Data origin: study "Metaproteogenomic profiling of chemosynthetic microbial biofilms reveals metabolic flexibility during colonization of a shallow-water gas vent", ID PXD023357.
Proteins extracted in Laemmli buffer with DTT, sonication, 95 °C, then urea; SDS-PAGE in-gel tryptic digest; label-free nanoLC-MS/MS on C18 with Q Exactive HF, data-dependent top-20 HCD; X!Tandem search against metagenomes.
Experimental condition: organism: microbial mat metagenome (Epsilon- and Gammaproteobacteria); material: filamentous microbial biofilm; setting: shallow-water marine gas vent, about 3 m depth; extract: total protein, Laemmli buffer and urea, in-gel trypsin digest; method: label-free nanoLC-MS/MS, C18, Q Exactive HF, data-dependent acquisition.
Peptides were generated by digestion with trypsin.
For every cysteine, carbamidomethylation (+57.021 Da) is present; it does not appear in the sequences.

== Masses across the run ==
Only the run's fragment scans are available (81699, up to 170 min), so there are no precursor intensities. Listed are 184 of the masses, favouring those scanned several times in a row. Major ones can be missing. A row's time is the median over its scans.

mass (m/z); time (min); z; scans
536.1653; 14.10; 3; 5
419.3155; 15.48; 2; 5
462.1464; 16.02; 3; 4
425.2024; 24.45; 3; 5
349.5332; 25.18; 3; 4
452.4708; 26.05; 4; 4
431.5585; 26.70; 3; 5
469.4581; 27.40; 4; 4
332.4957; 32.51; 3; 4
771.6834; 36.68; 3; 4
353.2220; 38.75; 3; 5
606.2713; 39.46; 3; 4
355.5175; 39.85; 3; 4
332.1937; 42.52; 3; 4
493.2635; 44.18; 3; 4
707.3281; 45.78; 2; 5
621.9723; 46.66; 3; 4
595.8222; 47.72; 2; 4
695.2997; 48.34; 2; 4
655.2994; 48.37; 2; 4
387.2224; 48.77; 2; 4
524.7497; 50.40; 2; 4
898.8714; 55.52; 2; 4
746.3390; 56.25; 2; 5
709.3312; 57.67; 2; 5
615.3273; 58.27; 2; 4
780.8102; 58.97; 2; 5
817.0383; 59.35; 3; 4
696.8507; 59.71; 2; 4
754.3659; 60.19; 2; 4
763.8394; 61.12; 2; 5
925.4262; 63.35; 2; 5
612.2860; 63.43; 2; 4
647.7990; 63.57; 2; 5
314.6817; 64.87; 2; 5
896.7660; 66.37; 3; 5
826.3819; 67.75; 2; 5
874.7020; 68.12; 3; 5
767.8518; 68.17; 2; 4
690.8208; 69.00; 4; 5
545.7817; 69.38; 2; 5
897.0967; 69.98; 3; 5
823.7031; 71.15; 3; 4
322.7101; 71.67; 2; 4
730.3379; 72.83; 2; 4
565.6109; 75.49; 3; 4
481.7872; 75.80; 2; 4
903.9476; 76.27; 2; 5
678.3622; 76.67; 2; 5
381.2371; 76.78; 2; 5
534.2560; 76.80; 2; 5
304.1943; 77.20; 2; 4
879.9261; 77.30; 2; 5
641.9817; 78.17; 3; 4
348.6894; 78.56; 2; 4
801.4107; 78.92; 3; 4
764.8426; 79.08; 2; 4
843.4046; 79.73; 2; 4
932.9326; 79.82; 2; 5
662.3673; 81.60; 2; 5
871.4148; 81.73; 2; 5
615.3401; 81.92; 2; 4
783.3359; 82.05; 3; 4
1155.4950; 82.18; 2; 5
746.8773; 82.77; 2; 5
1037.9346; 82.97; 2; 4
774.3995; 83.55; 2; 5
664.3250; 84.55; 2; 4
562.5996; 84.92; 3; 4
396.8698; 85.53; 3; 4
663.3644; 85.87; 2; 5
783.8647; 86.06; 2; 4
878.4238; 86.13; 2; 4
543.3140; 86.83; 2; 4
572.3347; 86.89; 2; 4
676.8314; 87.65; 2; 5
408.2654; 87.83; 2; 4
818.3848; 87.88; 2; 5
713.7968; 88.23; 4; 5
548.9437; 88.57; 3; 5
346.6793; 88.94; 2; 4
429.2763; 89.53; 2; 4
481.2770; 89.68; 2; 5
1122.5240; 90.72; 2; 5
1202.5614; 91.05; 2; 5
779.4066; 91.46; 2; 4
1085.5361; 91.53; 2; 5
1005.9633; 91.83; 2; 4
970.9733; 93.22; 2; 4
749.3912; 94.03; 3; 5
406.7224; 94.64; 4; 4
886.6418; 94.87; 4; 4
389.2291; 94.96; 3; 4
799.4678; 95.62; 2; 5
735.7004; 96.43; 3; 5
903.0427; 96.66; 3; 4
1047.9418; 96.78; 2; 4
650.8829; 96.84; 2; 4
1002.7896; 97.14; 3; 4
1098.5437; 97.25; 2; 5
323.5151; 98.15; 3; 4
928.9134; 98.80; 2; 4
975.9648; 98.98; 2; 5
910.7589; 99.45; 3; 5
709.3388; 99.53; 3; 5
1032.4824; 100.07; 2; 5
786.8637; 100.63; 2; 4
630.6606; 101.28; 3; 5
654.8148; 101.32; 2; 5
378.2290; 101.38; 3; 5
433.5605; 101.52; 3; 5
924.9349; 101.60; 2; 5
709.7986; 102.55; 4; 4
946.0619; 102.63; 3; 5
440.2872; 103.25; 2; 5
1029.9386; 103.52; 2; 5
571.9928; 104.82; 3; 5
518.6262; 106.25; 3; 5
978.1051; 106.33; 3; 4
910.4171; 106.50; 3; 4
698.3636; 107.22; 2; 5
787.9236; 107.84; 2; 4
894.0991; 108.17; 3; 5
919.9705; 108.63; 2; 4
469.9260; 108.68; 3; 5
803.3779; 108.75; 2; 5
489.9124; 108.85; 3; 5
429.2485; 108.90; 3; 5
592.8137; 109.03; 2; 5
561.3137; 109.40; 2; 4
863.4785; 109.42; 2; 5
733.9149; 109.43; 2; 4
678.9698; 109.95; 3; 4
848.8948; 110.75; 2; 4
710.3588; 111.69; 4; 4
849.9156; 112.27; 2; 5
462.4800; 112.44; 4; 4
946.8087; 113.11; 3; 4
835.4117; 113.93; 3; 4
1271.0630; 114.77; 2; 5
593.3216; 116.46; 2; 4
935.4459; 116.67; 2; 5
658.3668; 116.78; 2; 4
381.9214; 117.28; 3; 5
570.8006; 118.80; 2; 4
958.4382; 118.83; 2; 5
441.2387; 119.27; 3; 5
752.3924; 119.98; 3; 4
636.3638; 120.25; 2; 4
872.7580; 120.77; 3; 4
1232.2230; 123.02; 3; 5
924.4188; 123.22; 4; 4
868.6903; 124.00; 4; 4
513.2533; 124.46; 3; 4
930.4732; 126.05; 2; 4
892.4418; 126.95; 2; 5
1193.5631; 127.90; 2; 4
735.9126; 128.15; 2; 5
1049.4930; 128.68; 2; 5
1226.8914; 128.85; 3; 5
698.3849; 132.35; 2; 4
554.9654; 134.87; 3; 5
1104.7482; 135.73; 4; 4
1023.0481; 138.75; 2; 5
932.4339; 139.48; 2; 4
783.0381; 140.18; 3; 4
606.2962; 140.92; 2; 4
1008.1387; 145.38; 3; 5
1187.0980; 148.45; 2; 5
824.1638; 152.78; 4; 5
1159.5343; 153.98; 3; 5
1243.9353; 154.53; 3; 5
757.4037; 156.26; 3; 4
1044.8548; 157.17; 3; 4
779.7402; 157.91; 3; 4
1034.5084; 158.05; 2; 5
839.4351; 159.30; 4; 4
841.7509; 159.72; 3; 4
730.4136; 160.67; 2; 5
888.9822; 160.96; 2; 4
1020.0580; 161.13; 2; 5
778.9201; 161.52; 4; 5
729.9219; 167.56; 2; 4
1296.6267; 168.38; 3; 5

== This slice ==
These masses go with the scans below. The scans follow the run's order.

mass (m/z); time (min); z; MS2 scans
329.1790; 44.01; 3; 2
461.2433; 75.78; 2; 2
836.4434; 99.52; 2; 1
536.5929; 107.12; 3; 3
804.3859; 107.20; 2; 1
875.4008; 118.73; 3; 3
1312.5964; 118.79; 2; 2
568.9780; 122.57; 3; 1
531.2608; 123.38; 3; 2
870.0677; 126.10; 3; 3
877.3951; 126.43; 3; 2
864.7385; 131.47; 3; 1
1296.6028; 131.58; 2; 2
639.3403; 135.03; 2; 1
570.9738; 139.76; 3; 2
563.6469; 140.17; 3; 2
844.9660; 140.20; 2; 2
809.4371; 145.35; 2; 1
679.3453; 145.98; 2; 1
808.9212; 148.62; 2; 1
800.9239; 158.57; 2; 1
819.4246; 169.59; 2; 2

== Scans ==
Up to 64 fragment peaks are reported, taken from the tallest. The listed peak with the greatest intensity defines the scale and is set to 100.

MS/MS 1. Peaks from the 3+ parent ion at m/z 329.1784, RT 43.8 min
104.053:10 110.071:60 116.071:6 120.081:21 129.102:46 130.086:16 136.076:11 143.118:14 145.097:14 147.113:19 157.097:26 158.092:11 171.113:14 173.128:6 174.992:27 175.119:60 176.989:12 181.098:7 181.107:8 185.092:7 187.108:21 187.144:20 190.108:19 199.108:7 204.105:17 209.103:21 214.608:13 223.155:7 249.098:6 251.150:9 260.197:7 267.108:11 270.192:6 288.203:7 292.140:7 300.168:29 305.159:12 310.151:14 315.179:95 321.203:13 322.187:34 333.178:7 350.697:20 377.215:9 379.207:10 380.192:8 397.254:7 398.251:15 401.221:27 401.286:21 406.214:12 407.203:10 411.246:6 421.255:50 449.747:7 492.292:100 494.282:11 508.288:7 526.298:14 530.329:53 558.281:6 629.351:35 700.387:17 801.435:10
Assignments: y1 +R 175.119, y2 +F 322.187, y3 +V 421.255, y4 +A 492.292, y5 +H 629.351, y5++ 315.179, y6 +A 700.387, y6++ 350.697, y7 +T 801.435, y7++ 401.221, y8++ +P 449.747, y8+++ 300.168, b2 +SP 185.092, y1-NH3 158.092, y2-NH3 305.159, a2 157.097, int AV-CO 143.118, int AV 171.113, int PT-H2O 181.098, int AH-CO 181.107, int PT 199.108, int AH 209.103, int TAH-H2O 292.140, int TAH 310.151, int AHAV 379.207, int PTAH 407.203, imm H 110.071, imm F 120.081
Best candidate: SPTAHAVFR (confidence 0.99)

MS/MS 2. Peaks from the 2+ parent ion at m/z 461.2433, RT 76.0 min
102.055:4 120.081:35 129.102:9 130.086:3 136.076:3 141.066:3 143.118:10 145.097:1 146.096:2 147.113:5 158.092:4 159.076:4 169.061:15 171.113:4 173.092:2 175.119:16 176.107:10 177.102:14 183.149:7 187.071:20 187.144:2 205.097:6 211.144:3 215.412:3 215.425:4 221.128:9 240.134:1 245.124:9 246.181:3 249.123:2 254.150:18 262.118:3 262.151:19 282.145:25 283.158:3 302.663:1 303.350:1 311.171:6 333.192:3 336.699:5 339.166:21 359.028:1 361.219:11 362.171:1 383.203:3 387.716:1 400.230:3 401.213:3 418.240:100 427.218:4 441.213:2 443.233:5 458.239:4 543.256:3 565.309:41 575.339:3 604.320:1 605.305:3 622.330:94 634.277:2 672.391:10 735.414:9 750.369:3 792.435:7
Assignments: none
Best candidate: no peptide assigned

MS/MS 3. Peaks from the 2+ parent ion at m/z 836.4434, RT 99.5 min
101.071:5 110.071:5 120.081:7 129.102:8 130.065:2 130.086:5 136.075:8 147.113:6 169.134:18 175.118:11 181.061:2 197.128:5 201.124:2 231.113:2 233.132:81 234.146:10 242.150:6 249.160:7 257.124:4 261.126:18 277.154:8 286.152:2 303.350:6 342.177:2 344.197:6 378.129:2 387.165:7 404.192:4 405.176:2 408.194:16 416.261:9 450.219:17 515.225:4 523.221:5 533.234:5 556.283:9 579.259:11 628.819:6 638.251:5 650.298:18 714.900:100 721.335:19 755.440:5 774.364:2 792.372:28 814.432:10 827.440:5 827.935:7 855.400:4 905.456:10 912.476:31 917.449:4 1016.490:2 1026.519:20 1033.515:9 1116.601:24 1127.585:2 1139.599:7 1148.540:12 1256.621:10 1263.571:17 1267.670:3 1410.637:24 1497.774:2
Assignments: y1 +R 175.118, y4 +LAG 416.261, y7 +PLE 755.440, y10 +PYT 1116.601, y13++ +GVR 714.900, b6 556.283, b9 +PYT 917.449, b11 +PL 1127.585, b12 +E 1256.621, b12++ 628.819, b15 +LAG 1497.774, y3-NH3 286.152, b9-H2O++ 450.219, a2 101.071, p-H2O++ 827.440, p-NH3++ 827.935, int LAG 242.150, imm Y 136.075
Best candidate: AGDGVRPYTPLELAGR (confidence 0.90)
Further peaks fit a co-eluting peptide: M[+15.9949]IFDDQLAAAESESK, charge 2, m/z 835.88; its peaks: y1 147.113, y2 234.146, b2 261.126, b3 408.194, b4 523.221, y5 579.259, b5 638.251, y6 650.298, y7 721.335, y8 792.372, y9 905.456, y10 1033.515, y11 1148.540, y12 1263.571, y13 1410.637

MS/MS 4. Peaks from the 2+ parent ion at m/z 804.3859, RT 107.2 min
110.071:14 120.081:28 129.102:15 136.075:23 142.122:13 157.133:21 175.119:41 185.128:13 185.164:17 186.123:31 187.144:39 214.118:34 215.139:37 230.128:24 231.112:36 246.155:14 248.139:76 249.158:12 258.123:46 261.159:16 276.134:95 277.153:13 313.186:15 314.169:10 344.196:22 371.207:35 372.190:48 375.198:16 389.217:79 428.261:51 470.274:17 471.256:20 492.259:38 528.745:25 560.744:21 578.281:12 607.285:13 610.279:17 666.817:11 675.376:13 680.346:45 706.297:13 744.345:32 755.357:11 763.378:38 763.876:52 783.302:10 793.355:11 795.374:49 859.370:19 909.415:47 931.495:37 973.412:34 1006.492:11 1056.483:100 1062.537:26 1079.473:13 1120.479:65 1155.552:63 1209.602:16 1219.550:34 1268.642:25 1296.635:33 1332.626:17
Assignments: y1 +R 175.119, y4 +GLM[+15.9949] 492.259, y5 +D 607.285, y6 +H 744.345, y7 +D 859.370, y8 +N 973.412, y9 +F 1120.479, y9++ 560.744, y10 +V 1219.550, y10++ 610.279, y11 +I 1332.626, y11++ 666.817, b2 +QF 276.134, b3 +I 389.217, y4-CH4SO 428.261, y6-CH4SO 680.346, y8-CH4SO 909.415, y9-CH4SO 1056.483, y9-CH4SO++ 528.745, y10-CH4SO 1155.552, y10-CH4SO++ 578.281, y11-CH4SO 1268.642, b2-H2O 258.123, b3-H2O 371.207, b3-NH3 372.190, b4-H2O 470.274, b4-NH3 471.256, a2 248.139, p-H2O++ 795.374, int FI 261.159, imm H 110.071, imm F 120.081
Best candidate: QFIVFNDHDGLM[+15.9949]R (confidence 0.99)

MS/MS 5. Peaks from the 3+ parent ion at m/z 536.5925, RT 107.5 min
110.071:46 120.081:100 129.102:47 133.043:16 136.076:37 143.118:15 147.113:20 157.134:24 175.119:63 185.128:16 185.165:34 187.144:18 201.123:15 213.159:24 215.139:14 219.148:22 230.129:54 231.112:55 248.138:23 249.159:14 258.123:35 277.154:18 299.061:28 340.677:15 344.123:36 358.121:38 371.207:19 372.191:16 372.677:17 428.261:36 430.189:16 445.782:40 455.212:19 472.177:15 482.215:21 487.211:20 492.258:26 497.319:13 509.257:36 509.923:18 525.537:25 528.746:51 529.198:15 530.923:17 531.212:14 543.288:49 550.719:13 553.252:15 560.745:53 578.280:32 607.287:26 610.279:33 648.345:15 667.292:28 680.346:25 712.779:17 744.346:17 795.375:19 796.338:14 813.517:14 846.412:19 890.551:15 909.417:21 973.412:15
Same neutral mass as scan 4, in a different charge state and at about the same time. Shared peaks include scan 4's y1, y4, y5, y6, y8, y9++ and y10++.
Assignments: y1 +R 175.119, y4 +GLM[+15.9949] 492.258, y5 +D 607.287, y6 +H 744.346, y6++ 372.677, y7++ +D 430.189, y8 +N 973.412, y8++ 487.211, y9++ +F 560.745, y10++ +V 610.279, y4-CH4SO 428.261, y5-CH4SO 543.288, y6-CH4SO 680.346, y6-CH4SO++ 340.677, y7-CH4SO 795.375, y8-CH4SO 909.417, y8-CH4SO++ 455.212, y9-CH4SO++ 528.746, y10-CH4SO++ 578.280, b2-H2O 258.123, b3-H2O 371.207, b3-NH3 372.191, b7-H2O 846.412, a2 248.138, imm H 110.071, imm F 120.081
Best candidate: QFIVFNDHDGLM[+15.9949]R (confidence 0.99)

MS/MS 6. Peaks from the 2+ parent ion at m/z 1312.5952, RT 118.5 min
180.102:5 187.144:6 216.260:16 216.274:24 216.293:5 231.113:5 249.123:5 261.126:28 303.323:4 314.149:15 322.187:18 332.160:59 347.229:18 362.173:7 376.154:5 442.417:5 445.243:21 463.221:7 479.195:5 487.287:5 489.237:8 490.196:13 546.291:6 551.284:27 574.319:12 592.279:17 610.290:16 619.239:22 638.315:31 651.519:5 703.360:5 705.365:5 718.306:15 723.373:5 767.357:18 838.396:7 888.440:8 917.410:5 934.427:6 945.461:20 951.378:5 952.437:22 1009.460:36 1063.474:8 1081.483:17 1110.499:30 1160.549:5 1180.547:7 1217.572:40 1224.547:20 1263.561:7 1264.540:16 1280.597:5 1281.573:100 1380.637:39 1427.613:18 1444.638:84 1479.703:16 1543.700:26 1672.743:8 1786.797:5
Assignments: y3 +SIK 347.229, y5 +GM[+15.9949] 551.284, y6 +S 638.315, y7 +E 767.357, y10 +GGQ 1009.460, y11 +T 1110.499, y12 +N 1224.547, y13 +G 1281.573, y14 +Y 1444.638, y15 +V 1543.700, y17 +NE 1786.797, b2 +FT 249.123, b5 +TIM[+15.9949] 610.290, b6 +L 723.373, b7 +D 838.396, b8 +N 952.437, b9 +E 1081.483, b10 +V 1180.547, b15 1672.743, y5-CH4SO 487.287, y6-CH4SO 574.319, y7-CH4SO 703.360, y9-CH4SO 888.440, y10-CH4SO 945.461, y12-CH4SO 1160.549, y13-CH4SO 1217.572, y13-H2O 1263.561, y13-NH3 1264.540, y14-CH4SO 1380.637, y14-NH3 1427.613, y15-CH4SO 1479.703, b2-H2O 231.113, b3-H2O 332.160, b4-H2O 445.243, b5-CH4SO 546.291, b5-H2O 592.279, b6-H2O 705.365, b8-H2O 934.427, b9-H2O 1063.474, p-CH4SO++ 1280.597, int IM[+15.9949] 261.126, int TIM[+15.9949] 362.173, int M[+15.9949]LD 376.154, int TTIM[+15.9949] 463.221, int IM[+15.9949]LD 489.237, int M[+15.9949]LDN 490.196
Best candidate: FTTIM[+15.9949]LDNEVYGNTGGQESGM[+15.9949]SIK (confidence 0.99)

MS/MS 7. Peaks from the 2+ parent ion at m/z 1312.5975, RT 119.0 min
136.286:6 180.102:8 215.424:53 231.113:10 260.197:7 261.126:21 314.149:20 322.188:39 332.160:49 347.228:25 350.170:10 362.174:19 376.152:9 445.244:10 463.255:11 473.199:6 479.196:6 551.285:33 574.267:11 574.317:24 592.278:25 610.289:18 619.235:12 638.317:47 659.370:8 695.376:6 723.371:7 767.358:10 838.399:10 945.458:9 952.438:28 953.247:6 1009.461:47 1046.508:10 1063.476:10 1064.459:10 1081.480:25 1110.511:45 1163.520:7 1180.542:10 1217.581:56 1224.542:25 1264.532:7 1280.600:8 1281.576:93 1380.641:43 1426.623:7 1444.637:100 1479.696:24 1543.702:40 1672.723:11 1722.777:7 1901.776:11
Same precursor as scan 6 and at about the same time. Recurring here: that scan's y6, y7, y10, y11, y12, y13, y14 and y15.
Assignments: y2 +IK 260.197, y3 +S 347.228, y5 +GM[+15.9949] 551.285, y6 +S 638.317, y7 +E 767.358, y10 +GGQ 1009.461, y11 +T 1110.511, y12 +N 1224.542, y13 +G 1281.576, y14 +Y 1444.637, y15 +V 1543.702, b3 +FTT 350.170, b4 +I 463.255, b5 +M[+15.9949] 610.289, b6 +L 723.371, b7 +D 838.399, b8 +N 952.438, b9 +E 1081.480, b10 +V 1180.542, y6-CH4SO 574.317, y10-CH4SO 945.458, y11-CH4SO 1046.508, y13-CH4SO 1217.581, y13-NH3 1264.532, y14-CH4SO 1380.641, y14-H2O 1426.623, y15-CH4SO 1479.696, b2-H2O 231.113, b3-H2O 332.160, b4-H2O 445.244, b5-H2O 592.278, b6-CH4SO 659.370, b9-H2O 1063.476, b9-NH3 1064.459, b10-NH3 1163.520, a6 695.376, p-CH4SO++ 1280.600, int IM[+15.9949] 261.126, int TIM[+15.9949] 362.174, int M[+15.9949]LD 376.152
Best candidate: FTTIM[+15.9949]LDNEVYGNTGGQESGM[+15.9949]SIK (confidence 0.99)

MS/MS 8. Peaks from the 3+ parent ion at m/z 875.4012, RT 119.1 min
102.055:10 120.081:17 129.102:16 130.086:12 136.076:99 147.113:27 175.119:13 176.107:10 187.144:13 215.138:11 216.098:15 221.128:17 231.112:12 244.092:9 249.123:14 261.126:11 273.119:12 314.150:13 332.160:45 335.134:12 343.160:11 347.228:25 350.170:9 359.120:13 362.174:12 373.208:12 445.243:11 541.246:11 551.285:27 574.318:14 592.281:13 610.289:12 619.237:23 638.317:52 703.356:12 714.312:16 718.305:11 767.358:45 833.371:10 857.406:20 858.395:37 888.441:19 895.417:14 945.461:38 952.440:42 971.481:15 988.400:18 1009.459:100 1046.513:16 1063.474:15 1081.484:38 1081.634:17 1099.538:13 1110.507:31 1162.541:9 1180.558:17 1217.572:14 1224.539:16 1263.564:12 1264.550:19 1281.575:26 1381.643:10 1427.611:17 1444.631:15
Same neutral mass as scan 7, at another charge and at about the same time. Shared peaks include that scan's y5, y6, y7, y10, y11, y12, y13 and y14.
Assignments: y1 +K 147.113, y3 +SI 347.228, y5 +GM[+15.9949] 551.285, y6 +S 638.317, y7 +E 767.358, y8 +Q 895.417, y10 +GG 1009.459, y11 +T 1110.507, y12 +N 1224.539, y13 +G 1281.575, y14 +Y 1444.631, b2 +FT 249.123, b3 +T 350.170, b5 +IM[+15.9949] 610.289, b8 +LDN 952.440, b9 +E 1081.484, b10 +V 1180.558, y1-H2O 129.102, y1-NH3 130.086, y6-CH4SO 574.318, y7-CH4SO 703.356, y9-CH4SO 888.441, y10-CH4SO 945.461, y11-CH4SO 1046.513, y13-CH4SO 1217.572, y13-H2O 1263.564, y13-NH3 1264.550, y14-NH3 1427.611, y14-NH3++ 714.312, b2-H2O 231.112, b3-H2O 332.160, b4-H2O 445.243, b5-H2O 592.281, b9-H2O 1063.474, b10-H2O 1162.541, a2 221.128, int TI-CO 187.144, int TI 215.138, int NT 216.098, int NE 244.092, int IM[+15.9949] 261.126, int GNT 273.119, int YGN 335.134, int LDN 343.160, int DNE 359.120, int TIM[+15.9949] 362.174, imm E 102.055, imm F 120.081, imm Y 136.076
Best candidate: FTTIM[+15.9949]LDNEVYGNTGGQESGM[+15.9949]SIK (confidence 0.99)

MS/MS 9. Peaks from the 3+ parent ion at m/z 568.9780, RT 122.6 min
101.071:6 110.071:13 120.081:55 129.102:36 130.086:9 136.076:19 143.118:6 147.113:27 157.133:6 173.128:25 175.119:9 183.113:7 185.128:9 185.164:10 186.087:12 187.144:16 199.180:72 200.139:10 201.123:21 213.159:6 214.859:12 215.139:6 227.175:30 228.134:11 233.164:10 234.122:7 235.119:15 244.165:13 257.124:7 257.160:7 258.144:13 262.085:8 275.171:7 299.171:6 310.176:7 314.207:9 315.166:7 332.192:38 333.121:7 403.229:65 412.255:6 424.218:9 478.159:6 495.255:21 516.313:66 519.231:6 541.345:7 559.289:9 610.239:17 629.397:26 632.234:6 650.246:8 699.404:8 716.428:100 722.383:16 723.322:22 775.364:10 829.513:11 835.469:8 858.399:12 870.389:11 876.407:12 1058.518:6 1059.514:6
Assignments: y1 +K 147.113, y2 +Q 275.171, y3 +G 332.192, y4 +A 403.229, y5 +I 516.313, y6 +L 629.397, y7 +S 716.428, y8 +I 829.513, b2 +LI 227.175, b4 +AN 412.255, b5 +M[+15.9949] 559.289, b7 +TD 775.364, b8 +T 876.407, y1-H2O 129.102, y1-NH3 130.086, y2-H2O 257.160, y2-NH3 258.144, y3-NH3 315.166, y7-NH3 699.404, b8-H2O 858.399, b10-H2O 1058.518, a2 199.180, int IA-CO 157.133, int IS-CO 173.128, int IS-H2O 183.113, int IA 185.128, int AN 186.087, int TI-CO 187.144, int IS 201.123, int TI 215.139, int AGQ 257.124, int NM[+15.9949] 262.085, int IAN 299.171, int ISL 314.207, int ANM[+15.9949] 333.121, int NM[+15.9949]TD 478.159, imm Q 101.071, b10-H2O iso1 1059.514
Best candidate: LIANM[+15.9949]TDTISLIAGQK (confidence 0.99)

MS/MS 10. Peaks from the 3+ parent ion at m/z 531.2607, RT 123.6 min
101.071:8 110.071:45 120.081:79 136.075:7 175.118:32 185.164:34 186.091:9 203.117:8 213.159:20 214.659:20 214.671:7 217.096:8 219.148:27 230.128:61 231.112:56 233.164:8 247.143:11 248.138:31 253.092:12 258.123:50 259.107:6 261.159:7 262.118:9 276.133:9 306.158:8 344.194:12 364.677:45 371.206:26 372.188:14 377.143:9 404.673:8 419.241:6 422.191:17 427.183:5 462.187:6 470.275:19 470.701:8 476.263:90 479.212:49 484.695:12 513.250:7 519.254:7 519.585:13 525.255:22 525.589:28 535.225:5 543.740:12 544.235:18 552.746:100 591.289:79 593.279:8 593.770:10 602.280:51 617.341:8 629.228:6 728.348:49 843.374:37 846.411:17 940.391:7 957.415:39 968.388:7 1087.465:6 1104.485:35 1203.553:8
Against scan 5, this peptide measures about 16.00 Da lighter. Recurring here: that scan's y1. Moved by the same mass, divided by the ion's charge: that scan's y4 to 476.263, y5 to 591.289, y6 to 728.348, y6++ to 364.677, y7++ to 422.191.
Assignments: y1 +R 175.118, y2 +M 306.158, y3 +L 419.241, y4 +G 476.263, y5 +D 591.289, y6 +H 728.348, y6++ 364.677, y7 +D 843.374, y7++ 422.191, y8 +N 957.415, y8++ 479.212, y9 +F 1104.485, y9++ 552.746, y10 +V 1203.553, y10++ 602.280, b2 +QF 276.133, y8-NH3 940.391, y8-NH3++ 470.701, y9-NH3 1087.465, y9-H2O++ 543.740, y9-NH3++ 544.235, y10-H2O++ 593.279, y10-NH3++ 593.770, b2-H2O 258.123, b2-NH3 259.107, b3-H2O 371.206, b3-NH3 372.188, b4-H2O 470.275, b5-H2O 617.341, b7-H2O 846.411, a1 101.071, a2 248.138, p-H2O+++ 525.255, int IV-CO 185.164, int IV 213.159, int VF-CO 219.148, int FI-CO 233.164, int VF 247.143, int DH 253.092, int FI 261.159, int FN 262.118, int FND 377.143, imm H 110.071, imm F 120.081, p-H2O+++ iso1 525.589
Best candidate: QFIVFNDHDGLMR (confidence 0.99)

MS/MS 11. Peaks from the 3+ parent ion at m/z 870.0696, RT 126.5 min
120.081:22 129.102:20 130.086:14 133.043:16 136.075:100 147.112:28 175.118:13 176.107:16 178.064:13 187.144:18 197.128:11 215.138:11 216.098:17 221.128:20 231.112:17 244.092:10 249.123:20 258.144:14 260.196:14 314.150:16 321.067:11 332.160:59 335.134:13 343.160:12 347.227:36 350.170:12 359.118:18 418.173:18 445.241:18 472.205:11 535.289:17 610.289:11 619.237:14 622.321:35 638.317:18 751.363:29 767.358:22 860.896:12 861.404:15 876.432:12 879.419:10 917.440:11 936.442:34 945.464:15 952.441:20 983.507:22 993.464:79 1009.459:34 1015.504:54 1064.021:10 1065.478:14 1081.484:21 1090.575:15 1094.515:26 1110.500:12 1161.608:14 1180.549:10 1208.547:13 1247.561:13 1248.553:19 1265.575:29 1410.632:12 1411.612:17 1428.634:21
Relative to scan 6, the neutral mass is about 15.99 Da lighter. Shared peaks include that scan's b2, b5, b8, b9, b10 and y3. Shifted by that mass: that scan's y5 to 535.289, y6 to 622.321, y7 to 751.363, y10 to 993.464, y11 to 1094.515.
Assignments: y1 +K 147.112, y2 +I 260.196, y3 +S 347.227, y5 +GM 535.289, y6 +S 622.321, y7 +E 751.363, y8 +Q 879.419, y9 +G 936.442, y10 +G 993.464, y11 +T 1094.515, y12 +N 1208.547, y13 +G 1265.575, y14 +Y 1428.634, b2 +FT 249.123, b3 +T 350.170, b5 +IM[+15.9949] 610.289, b8 +LDN 952.441, b9 +E 1081.484, b10 +V 1180.549, y1-H2O 129.102, y1-NH3 130.086, y8-H2O 861.404, y13-H2O 1247.561, y13-NH3 1248.553, y14-H2O 1410.632, y14-NH3 1411.612, b2-H2O 231.112, b3-H2O 332.160, b4-H2O 445.241, a2 221.128, int TI-CO 187.144, int TI-H2O 197.128, int TI 215.138, int NT 216.098, int NE 244.092, int YGN 335.134, int LDN 343.160, int DNE 359.118, int LDNE 472.205, imm F 120.081, imm Y 136.075
Best candidate: FTTIM[+15.9949]LDNEVYGNTGGQESGMSIK (confidence 0.99)

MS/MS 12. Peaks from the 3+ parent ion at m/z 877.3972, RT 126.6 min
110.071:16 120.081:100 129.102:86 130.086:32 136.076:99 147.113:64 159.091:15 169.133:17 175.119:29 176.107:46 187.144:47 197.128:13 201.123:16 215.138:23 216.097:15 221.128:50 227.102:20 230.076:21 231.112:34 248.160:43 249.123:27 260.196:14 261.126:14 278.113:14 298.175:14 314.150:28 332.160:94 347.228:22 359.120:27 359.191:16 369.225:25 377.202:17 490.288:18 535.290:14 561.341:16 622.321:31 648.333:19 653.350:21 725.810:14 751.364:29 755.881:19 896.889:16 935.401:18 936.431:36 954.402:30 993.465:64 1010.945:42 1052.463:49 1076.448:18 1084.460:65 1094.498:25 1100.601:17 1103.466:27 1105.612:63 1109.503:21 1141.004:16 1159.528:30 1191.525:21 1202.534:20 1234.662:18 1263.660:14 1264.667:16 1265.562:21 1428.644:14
Relative to scan 8, this peptide measures about 5.99 Da heavier. The peaks in common include scan 8's b2, y1 and y3.
Assignments: y1 +K 147.113, y2 +I 260.196, y3 +S 347.228, y5 +GM 535.290, y6 +S 622.321, y7 +E 751.364, y10 +GGQ 993.465, y14 1428.644, y17++ +NE[+21.9819]V 896.889, y18++ +D 954.402, y19++ +L 1010.945, y20++ +M[+15.9949] 1084.460, y21++ +I 1141.004, y22++ +T 1191.525, b2 +FT 249.123, b9 1103.466, b10 +V 1202.534, y1-H2O 129.102, y1-NH3 130.086, y20-CH4SO++ 1052.463, y22-CH4SO++ 1159.528, b2-H2O 231.112, b3-H2O 332.160, a2 221.128, int TI-CO 187.144, int TI-H2O 197.128, int SI 201.123, int TI 215.138, int NT 216.097, int DN 230.076, int IM[+15.9949] 261.126, imm F 120.081, imm Y 136.076
Best candidate: FTTIM[+15.9949]LDNEVYGNTGGQESGMSIK with a sodium ion in place of a proton (+21.982 Da) (unlocalised) (confidence 0.90)

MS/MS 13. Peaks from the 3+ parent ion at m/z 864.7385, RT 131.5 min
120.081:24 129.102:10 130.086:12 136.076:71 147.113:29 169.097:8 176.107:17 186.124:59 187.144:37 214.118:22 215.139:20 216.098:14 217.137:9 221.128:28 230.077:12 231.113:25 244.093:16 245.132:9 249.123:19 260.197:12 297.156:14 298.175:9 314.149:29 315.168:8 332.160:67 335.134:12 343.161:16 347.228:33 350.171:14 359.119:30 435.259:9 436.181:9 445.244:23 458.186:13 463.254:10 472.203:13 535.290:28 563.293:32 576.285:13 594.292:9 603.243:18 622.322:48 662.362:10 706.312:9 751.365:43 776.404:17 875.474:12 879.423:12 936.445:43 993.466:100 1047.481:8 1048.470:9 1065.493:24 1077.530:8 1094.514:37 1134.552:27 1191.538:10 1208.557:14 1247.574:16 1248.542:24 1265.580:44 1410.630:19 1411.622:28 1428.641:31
Compared with scan 11, the neutral mass is about 15.99 Da lighter. The peaks in common include that scan's y6, y7, y8, y10, y11, y12, y13 and y14. Shifted by that mass: scan 11's b5 to 594.292, b8 to 936.445, b9 to 1065.493.
Assignments: y1 +K 147.113, y2 +I 260.197, y3 +S 347.228, y5 +GM 535.290, y6 +S 622.322, y7 +E 751.365, y8 +Q 879.423, y10 +GG 993.466, y11 +T 1094.514, y12 +N 1208.557, y13 +G 1265.580, y14 +Y 1428.641, b2 +FT 249.123, b3 +T 350.171, b4 +I 463.254, b5 +M 594.292, b8 +LDN 936.445, b9 +E 1065.493, y1-H2O 129.102, y1-NH3 130.086, y12-NH3 1191.538, y13-H2O 1247.574, y13-NH3 1248.542, y14-H2O 1410.630, y14-NH3 1411.622, y14-NH3++ 706.312, b2-H2O 231.113, b3-H2O 332.160, b4-H2O 445.244, b5-H2O 576.285, b9-H2O 1047.481, b9-NH3 1048.470, a2 221.128, a4 435.259, int TI-CO 187.144, int TI 215.139, int NT 216.098, int IM-CO 217.137, int DN 230.077, int NE 244.093, int IM 245.132, int YGN 335.134, int LDN 343.161, int DNE 359.119, int YGNT 436.181, int DNEV 458.186, int LDNE 472.203, imm F 120.081, imm Y 136.076
Best candidate: FTTIMLDNEVYGNTGGQESGMSIK (confidence 0.99)

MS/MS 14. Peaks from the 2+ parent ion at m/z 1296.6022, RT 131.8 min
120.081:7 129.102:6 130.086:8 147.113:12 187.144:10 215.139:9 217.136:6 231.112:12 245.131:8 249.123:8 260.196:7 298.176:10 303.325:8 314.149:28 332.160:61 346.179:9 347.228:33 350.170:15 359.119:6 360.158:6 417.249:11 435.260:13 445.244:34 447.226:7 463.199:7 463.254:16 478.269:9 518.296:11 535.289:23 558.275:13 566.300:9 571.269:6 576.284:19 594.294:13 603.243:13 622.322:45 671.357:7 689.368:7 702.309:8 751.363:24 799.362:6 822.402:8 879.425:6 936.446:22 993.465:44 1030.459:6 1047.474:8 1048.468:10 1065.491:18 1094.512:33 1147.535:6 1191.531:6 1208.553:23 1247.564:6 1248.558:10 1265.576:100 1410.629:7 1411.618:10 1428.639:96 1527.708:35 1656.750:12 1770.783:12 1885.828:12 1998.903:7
The same neutral mass as scan 13, at another charge and at about the same time. Recurring here: scan 13's y6, y7, y8, y10, y11, y12, y13 and y14.
Assignments: y1 +K 147.113, y2 +I 260.196, y3 +S 347.228, y4 +M 478.269, y5 +G 535.289, y6 +S 622.322, y7 +E 751.363, y8 +Q 879.425, y10 +GG 993.465, y11 +T 1094.512, y12 +N 1208.553, y13 +G 1265.576, y14 +Y 1428.639, y15 +V 1527.708, y17 +NE 1770.783, y18 +D 1885.828, y19 +L 1998.903, b2 +FT 249.123, b3 +T 350.170, b4 +I 463.254, b5 +M 594.294, b7 +LD 822.402, b8 +N 936.446, b9 +E 1065.491, b15 1656.750, y1-H2O 129.102, y1-NH3 130.086, y12-NH3 1191.531, y13-H2O 1247.564, y13-NH3 1248.558, y14-H2O 1410.629, y14-NH3 1411.618, b2-H2O 231.112, b3-H2O 332.160, b4-H2O 445.244, b5-H2O 576.284, b6-H2O 689.368, b9-H2O 1047.474, b9-NH3 1048.468, b10-NH3 1147.535, a4 435.260, a5 566.300, int TI-CO 187.144, int TI 215.139, int IM-CO 217.136, int IM 245.131, int TIM 346.179, int DNE 359.119, int MLD 360.158, int TTIM 447.226, imm F 120.081
Best candidate: FTTIMLDNEVYGNTGGQESGMSIK (confidence 0.99)

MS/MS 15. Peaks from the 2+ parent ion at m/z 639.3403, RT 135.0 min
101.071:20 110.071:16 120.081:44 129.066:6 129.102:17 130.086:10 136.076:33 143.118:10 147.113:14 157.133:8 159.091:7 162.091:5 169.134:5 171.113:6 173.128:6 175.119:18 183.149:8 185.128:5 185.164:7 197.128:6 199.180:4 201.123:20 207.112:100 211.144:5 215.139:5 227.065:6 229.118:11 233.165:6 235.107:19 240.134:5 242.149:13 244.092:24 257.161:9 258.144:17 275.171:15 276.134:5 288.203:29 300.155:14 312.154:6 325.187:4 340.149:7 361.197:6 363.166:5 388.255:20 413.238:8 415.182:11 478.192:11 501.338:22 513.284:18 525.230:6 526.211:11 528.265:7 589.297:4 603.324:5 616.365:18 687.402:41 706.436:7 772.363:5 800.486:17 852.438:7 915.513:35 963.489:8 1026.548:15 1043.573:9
Assignments: y1 +K 147.113, y2 +Q 275.171, y3 +L 388.255, y4 +I 501.338, y5 +D 616.365, y6 +A 687.402, y7 +I 800.486, y8 +D 915.513, y9 +Q 1043.573, b2 +SF 235.107, b3 +Q 363.166, b4 +D 478.192, y1-H2O 129.102, y1-NH3 130.086, y2-H2O 257.161, y2-NH3 258.144, y9-NH3 1026.548, y9-H2O++ 513.284, a2 207.112, int IA-CO 157.133, int IA 185.128, int DI-CO 201.123, int DI 229.118, int LQ 242.149, int QD 244.092, int FQ 276.134, int DIA 300.155, int IADI 413.238, int DIAD 415.182, imm Q 101.071, imm F 120.081
Best candidate: SFQDIADILQK (confidence 0.99)

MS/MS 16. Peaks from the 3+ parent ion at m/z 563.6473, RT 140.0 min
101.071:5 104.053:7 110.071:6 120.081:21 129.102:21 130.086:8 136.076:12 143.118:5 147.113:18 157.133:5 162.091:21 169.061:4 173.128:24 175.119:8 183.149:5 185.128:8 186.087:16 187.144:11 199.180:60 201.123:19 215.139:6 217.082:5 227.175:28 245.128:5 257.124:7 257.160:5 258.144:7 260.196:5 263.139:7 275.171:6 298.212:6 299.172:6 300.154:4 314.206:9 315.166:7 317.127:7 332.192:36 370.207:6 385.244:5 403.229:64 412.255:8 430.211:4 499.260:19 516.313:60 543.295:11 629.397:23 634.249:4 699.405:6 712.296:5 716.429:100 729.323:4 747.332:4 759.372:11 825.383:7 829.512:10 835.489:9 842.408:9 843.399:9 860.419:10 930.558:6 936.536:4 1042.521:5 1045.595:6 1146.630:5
Against scan 9, this peptide measures about 15.99 Da lighter. Recurring here: scan 9's y1, y2, y3, y4, y5, y6, y7 and y8. Shifted by that mass: that scan's b5 to 543.295, b7 to 759.372, b8 to 860.419.
Assignments: y1 +K 147.113, y2 +Q 275.171, y3 +G 332.192, y4 +A 403.229, y5 +I 516.313, y6 +L 629.397, y7 +S 716.429, y8 +I 829.512, y9 +T 930.558, y10 +D 1045.595, y11 +T 1146.630, b2 +LI 227.175, b3 +A 298.212, b4 +N 412.255, b5 +M 543.295, b7 +TD 759.372, b8 +T 860.419, y1-H2O 129.102, y1-NH3 130.086, y2-H2O 257.160, y2-NH3 258.144, y3-NH3 315.166, y7-NH3 699.405, b8-H2O 842.408, b10-H2O 1042.521, a2 199.180, int IA-CO 157.133, int IS-CO 173.128, int IA 185.128, int AN 186.087, int TI-CO 187.144, int IS 201.123, int TI 215.139, int TD 217.082, int AGQ 257.124, int IAN 299.172, int ISL 314.206, int ANM 317.127, int IAGQ 370.207, int SLIA 385.244, int IANM 430.211, imm Q 101.071, imm M 104.053
Best candidate: LIANMTDTISLIAGQK (confidence 0.99)

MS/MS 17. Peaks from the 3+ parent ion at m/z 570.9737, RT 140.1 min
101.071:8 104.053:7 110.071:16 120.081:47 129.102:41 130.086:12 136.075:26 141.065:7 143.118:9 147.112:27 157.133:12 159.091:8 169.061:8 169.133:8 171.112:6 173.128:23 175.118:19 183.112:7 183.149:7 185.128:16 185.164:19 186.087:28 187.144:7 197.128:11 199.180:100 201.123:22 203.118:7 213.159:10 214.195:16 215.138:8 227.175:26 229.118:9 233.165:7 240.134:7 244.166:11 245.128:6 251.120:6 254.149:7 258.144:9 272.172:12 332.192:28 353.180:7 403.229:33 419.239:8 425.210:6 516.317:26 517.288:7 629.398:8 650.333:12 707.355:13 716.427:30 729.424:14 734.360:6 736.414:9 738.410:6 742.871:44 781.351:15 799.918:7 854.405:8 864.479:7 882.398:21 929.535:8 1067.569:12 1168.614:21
Against scan 16, the neutral mass is about 21.98 Da heavier. Recurring here: scan 16's b2, y1, y3, y4, y5, y6 and y7. Moved by the same mass: that scan's b7 to 781.351, b8 to 882.398, y10 to 1067.569, y11 to 1168.614.
Assignments: y1 +K 147.112, y3 +GQ 332.192, y4 +A 403.229, y5 +I 516.317, y6 +L 629.398, y7 +S 716.427, y10 +D[+21.9819]TI 1067.569, y11 +T 1168.614, y12++ +M 650.333, y13++ +N 707.355, y14++ +A 742.871, b2 +LI 227.175, b7 781.351, b8 +T 882.398, y1-H2O 129.102, y1-NH3 130.086, y2-NH3 258.144, y14-NH3++ 734.360, a2 199.180, a8 854.405, int IA-CO 157.133, int IS-CO 173.128, int IS-H2O 183.112, int IA 185.128, int AN 186.087, int TI-CO 187.144, int TI-H2O 197.128, int IS 201.123, int TI 215.138, imm Q 101.071, imm M 104.053
Best candidate: LIANMTDTISLIAGQK + a sodium ion in place of a proton (+21.982 Da) (site open) (confidence 0.90)

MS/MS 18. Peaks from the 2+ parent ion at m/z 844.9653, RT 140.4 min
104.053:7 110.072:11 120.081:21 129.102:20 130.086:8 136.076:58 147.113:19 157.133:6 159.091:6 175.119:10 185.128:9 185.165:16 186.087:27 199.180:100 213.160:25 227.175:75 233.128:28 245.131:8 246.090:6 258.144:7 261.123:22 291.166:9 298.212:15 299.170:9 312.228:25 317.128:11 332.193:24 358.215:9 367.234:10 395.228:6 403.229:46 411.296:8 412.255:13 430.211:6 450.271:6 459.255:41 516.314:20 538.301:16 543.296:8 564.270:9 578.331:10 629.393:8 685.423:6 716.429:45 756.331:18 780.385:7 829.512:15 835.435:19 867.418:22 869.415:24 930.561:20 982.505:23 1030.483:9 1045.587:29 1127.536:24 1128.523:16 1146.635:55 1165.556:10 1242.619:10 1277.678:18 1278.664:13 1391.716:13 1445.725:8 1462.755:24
Same neutral mass as scan 16, in a different charge state and at about the same time. Shared peaks include that scan's y4, y5, y6, y7, y8, y9, y10 and y11.
Assignments: y1 +K 147.113, y3 +GQ 332.193, y4 +A 403.229, y5 +I 516.314, y6 +L 629.393, y7 +S 716.429, y8 +I 829.512, y9 +T 930.561, y10 +D 1045.587, y11 +T 1146.635, y12 +M 1277.678, y13 +N 1391.716, y14 +A 1462.755, b2 +LI 227.175, b3 +A 298.212, b4 +N 412.255, b5 +M 543.296, y1-H2O 129.102, y1-NH3 130.086, y2-NH3 258.144, y14-NH3 1445.725, b4-NH3 395.228, a2 199.180, int IA-CO 157.133, int IA 185.128, int AN 186.087, int NM 246.090, int IAN 299.170, int ANM 317.128, int IANM 430.211, imm M 104.053
Best candidate: LIANMTDTISLIAGQK (confidence 0.99)

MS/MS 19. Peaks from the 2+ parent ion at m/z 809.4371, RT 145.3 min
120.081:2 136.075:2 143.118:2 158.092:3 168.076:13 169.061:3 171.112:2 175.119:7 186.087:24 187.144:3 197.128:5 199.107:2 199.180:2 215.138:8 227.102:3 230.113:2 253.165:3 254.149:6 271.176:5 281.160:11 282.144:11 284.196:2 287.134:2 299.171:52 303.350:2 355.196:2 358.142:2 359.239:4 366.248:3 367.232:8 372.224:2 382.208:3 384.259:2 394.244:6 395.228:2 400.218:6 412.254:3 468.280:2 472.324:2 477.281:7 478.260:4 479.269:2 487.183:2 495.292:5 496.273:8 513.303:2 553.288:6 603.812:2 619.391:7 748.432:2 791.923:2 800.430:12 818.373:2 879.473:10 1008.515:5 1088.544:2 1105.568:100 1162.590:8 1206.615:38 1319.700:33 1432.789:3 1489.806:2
Assignments: y1 +R 175.119, y3 +AI 359.239, y4 +I 472.324, y5 +F 619.391, y6 +E 748.432, y7 +M 879.473, y8 +E 1008.515, y9 +P 1105.568, y9++ 553.288, y10 +T 1206.615, y10++ 603.812, y11 +I 1319.700, y12 +I 1432.789, y13 +G 1489.806, b2 +QG 186.087, b3 +I 299.171, b4 +I 412.254, b5 +T 513.303, y9-NH3 1088.544, b2-H2O 168.076, b2-NH3 169.061, b3-H2O 281.160, b3-NH3 282.144, b4-H2O 394.244, b4-NH3 395.228, b5-H2O 495.292, b5-NH3 496.273, a2 158.092, a3 271.176, a4 384.259, p-H2O++ 800.430, int GI-CO 143.118, int GI 171.112, int IT-CO 187.144, int IT-H2O 197.128, int TP 199.107, int IT 215.138, int PE 227.102, int GII 284.196, int PEM 358.142, int PEME 487.183, imm F 120.081
Best candidate: QGIITPEMEFIAIR (confidence 0.50); alternatively QGIITPEMEFIALR (confidence 0.50)
These differ only by I and L, which have the same mass.

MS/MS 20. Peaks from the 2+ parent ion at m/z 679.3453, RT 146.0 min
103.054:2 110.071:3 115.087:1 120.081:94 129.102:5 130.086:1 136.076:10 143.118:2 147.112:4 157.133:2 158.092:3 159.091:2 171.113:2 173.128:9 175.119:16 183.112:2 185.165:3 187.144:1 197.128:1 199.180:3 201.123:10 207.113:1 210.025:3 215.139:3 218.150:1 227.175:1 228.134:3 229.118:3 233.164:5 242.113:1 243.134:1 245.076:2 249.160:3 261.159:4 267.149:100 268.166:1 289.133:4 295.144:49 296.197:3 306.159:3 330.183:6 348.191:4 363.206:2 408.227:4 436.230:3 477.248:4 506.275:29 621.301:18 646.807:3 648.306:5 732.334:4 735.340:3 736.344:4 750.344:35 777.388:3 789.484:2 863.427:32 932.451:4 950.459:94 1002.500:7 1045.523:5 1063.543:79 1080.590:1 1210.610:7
Assignments: y1 +R 175.119, y2 +M 306.159, y4 +SL 506.275, y5 +D 621.301, y6 +E 750.344, y7 +L 863.427, y8 +S 950.459, y9 +L 1063.543, y10 +F 1210.610, b2 +FF 295.144, b3 +L 408.227, y1-NH3 158.092, y2-NH3 289.133, y6-H2O 732.334, y8-H2O 932.451, y9-H2O 1045.523, b4-H2O 477.248, a2 267.149, int LS-CO 173.128, int LS-H2O 183.112, int LS 201.123, int LE-CO 215.139, int FL-CO 233.164, int LE 243.134, int ED 245.076, int FL 261.159, int FLS-H2O 330.183, int FLS 348.191, imm F 120.081
Best candidate: FFLSLEDSLMR (confidence 0.99)

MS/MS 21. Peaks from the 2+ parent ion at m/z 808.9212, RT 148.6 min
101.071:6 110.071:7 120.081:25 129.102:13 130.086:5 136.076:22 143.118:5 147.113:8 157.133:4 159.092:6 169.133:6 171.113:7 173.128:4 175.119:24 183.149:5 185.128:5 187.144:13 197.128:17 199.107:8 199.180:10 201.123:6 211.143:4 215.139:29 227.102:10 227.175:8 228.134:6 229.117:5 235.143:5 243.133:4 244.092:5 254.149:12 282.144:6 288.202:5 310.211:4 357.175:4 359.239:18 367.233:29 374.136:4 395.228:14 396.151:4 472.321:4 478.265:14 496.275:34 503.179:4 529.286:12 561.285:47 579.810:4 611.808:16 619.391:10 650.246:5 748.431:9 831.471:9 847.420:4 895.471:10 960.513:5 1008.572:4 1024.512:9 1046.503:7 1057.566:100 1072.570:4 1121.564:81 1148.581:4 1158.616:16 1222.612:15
Assignments: y1 +R 175.119, y2 +I 288.202, y3 +A 359.239, y4 +I 472.321, y5 +F 619.391, y6 +E 748.431, y7 +M[+15.9949] 895.471, y8 +E 1024.512, y9 +P 1121.564, y9++ 561.285, y10 +T 1222.612, y10++ 611.808, b3 +[-17.0265]-QGI 282.144, b4 +I 395.228, b5 +T 496.275, y7-CH4SO 831.471, y8-CH4SO 960.513, y9-CH4SO 1057.566, y9-CH4SO++ 529.286, y10-CH4SO 1158.616, y10-CH4SO++ 579.810, b5-H2O 478.265, a3 254.149, a4 367.233, int GI-CO 143.118, int IA-CO 157.133, int GI 171.113, int IA 185.128, int IT-CO 187.144, int IT-H2O 197.128, int TP 199.107, int II-CO 199.180, int IT 215.139, int PE 227.102, int II 227.175, int PEM[+15.9949] 374.136, int PEM[+15.9949]E 503.179, int PEM[+15.9949]EF 650.246, imm Q 101.071, imm F 120.081
Best candidate: [-17.0265]-QGIITPEM[+15.9949]EFIAIR (confidence 0.50); alternatively [-17.0265]-QGIITPEM[+15.9949]EFIALR (confidence 0.50)
These differ only by I and L, which have the same mass.

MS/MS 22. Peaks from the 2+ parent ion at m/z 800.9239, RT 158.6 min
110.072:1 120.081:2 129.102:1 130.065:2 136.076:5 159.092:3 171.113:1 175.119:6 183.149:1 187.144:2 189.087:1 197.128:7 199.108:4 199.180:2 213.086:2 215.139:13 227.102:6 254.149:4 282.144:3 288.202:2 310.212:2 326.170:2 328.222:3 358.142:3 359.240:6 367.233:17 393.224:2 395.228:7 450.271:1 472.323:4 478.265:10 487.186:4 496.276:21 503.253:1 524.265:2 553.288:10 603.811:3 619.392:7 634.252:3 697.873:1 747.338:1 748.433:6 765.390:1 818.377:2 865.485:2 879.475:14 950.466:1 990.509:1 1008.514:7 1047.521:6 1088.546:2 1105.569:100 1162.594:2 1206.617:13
Assignments: y1 +R 175.119, y2 +I 288.202, y3 +A 359.240, y4 +I 472.323, y5 +F 619.392, y6 +E 748.433, y7 +M 879.475, y8 +E 1008.514, y9 +P 1105.569, y9++ 553.288, y10 +T 1206.617, y10++ 603.811, b3 +[-17.0265]-QGI 282.144, b4 +I 395.228, b5 +T 496.276, y8-H2O 990.509, y9-NH3 1088.546, b5-H2O 478.265, a3 254.149, a4 367.233, int GI 171.113, int IT-CO 187.144, int IT-H2O 197.128, int TP 199.108, int IT 215.139, int PE 227.102, int IIT-H2O 310.212, int IIT 328.222, int PEM 358.142, int PEME 487.186, int PEMEF 634.252, int PEMEFI 747.338, imm F 120.081
Best candidate: [-17.0265]-QGIITPEMEFIAIR (confidence 0.50); alternatively [-17.0265]-QGIITPEMEFIALR (confidence 0.50)
These differ only by I and L, which have the same mass.

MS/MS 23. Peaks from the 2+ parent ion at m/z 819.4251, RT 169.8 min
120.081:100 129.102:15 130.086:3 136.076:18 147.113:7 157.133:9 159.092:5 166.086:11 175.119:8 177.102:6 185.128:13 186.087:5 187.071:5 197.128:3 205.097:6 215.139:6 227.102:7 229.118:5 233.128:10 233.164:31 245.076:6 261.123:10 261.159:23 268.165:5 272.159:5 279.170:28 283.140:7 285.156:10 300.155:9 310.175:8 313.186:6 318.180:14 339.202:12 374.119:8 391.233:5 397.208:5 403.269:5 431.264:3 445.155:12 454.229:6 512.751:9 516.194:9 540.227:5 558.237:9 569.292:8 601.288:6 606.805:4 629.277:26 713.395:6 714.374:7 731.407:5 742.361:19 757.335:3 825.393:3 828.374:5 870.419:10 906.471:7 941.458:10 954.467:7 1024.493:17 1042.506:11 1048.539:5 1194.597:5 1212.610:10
Assignments: y1 +F 166.086, y2 +I 279.170, b2 +LA 185.128, b3 +D 300.155, b5 +EE 558.237, b6 +A 629.277, b7 +I 742.361, b8 +Q 870.419, b9 +A 941.458, b10 +T 1042.506, b12 +LG 1212.610, y2-H2O 261.159, b5-H2O 540.227, b10-H2O 1024.493, b12-H2O 1194.597, a2 157.133, a3 272.159, int GF-CO 177.102, int AD 187.071, int TL-H2O 197.128, int GF 205.097, int TL 215.139, int DE 245.076, int AIQ 313.186, int LGF 318.180, int DEE 374.119, int LGFI 431.264, int ADEE 445.155, imm F 120.081
Best candidate: LADEEAIQATLGFIF (confidence 0.99)

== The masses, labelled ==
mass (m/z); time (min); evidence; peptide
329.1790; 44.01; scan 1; SPTAHAVFR
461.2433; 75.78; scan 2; unlabelled
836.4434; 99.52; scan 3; AGDGVRPYTPLELAGR
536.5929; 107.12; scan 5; QFIVFNDHDGLM[+15.9949]R
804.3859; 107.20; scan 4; QFIVFNDHDGLM[+15.9949]R
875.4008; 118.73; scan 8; FTTIM[+15.9949]LDNEVYGNTGGQESGM[+15.9949]SIK
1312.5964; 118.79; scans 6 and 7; FTTIM[+15.9949]LDNEVYGNTGGQESGM[+15.9949]SIK
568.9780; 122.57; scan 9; LIANM[+15.9949]TDTISLIAGQK
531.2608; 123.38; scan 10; QFIVFNDHDGLMR
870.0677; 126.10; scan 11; FTTIM[+15.9949]LDNEVYGNTGGQESGMSIK
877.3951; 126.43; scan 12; FTTIM[+15.9949]LDNEVYGNTGGQESGMSIK and a sodium ion in place of a proton (+21.982 Da), position not fixed by the fragments
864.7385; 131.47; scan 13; FTTIMLDNEVYGNTGGQESGMSIK
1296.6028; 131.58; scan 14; FTTIMLDNEVYGNTGGQESGMSIK
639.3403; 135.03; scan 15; SFQDIADILQK
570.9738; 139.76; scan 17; LIANMTDTISLIAGQK + a sodium ion in place of a proton (+21.982 Da) (site open)
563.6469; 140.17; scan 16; LIANMTDTISLIAGQK
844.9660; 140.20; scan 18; LIANMTDTISLIAGQK
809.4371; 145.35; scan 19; QGIITPEMEFIAIR (I or L uncertain)
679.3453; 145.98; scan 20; FFLSLEDSLMR
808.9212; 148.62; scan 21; [-17.0265]-QGIITPEM[+15.9949]EFIAIR (I or L uncertain)
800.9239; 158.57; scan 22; [-17.0265]-QGIITPEMEFIAIR (I or L uncertain)
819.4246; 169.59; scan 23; LADEEAIQATLGFIF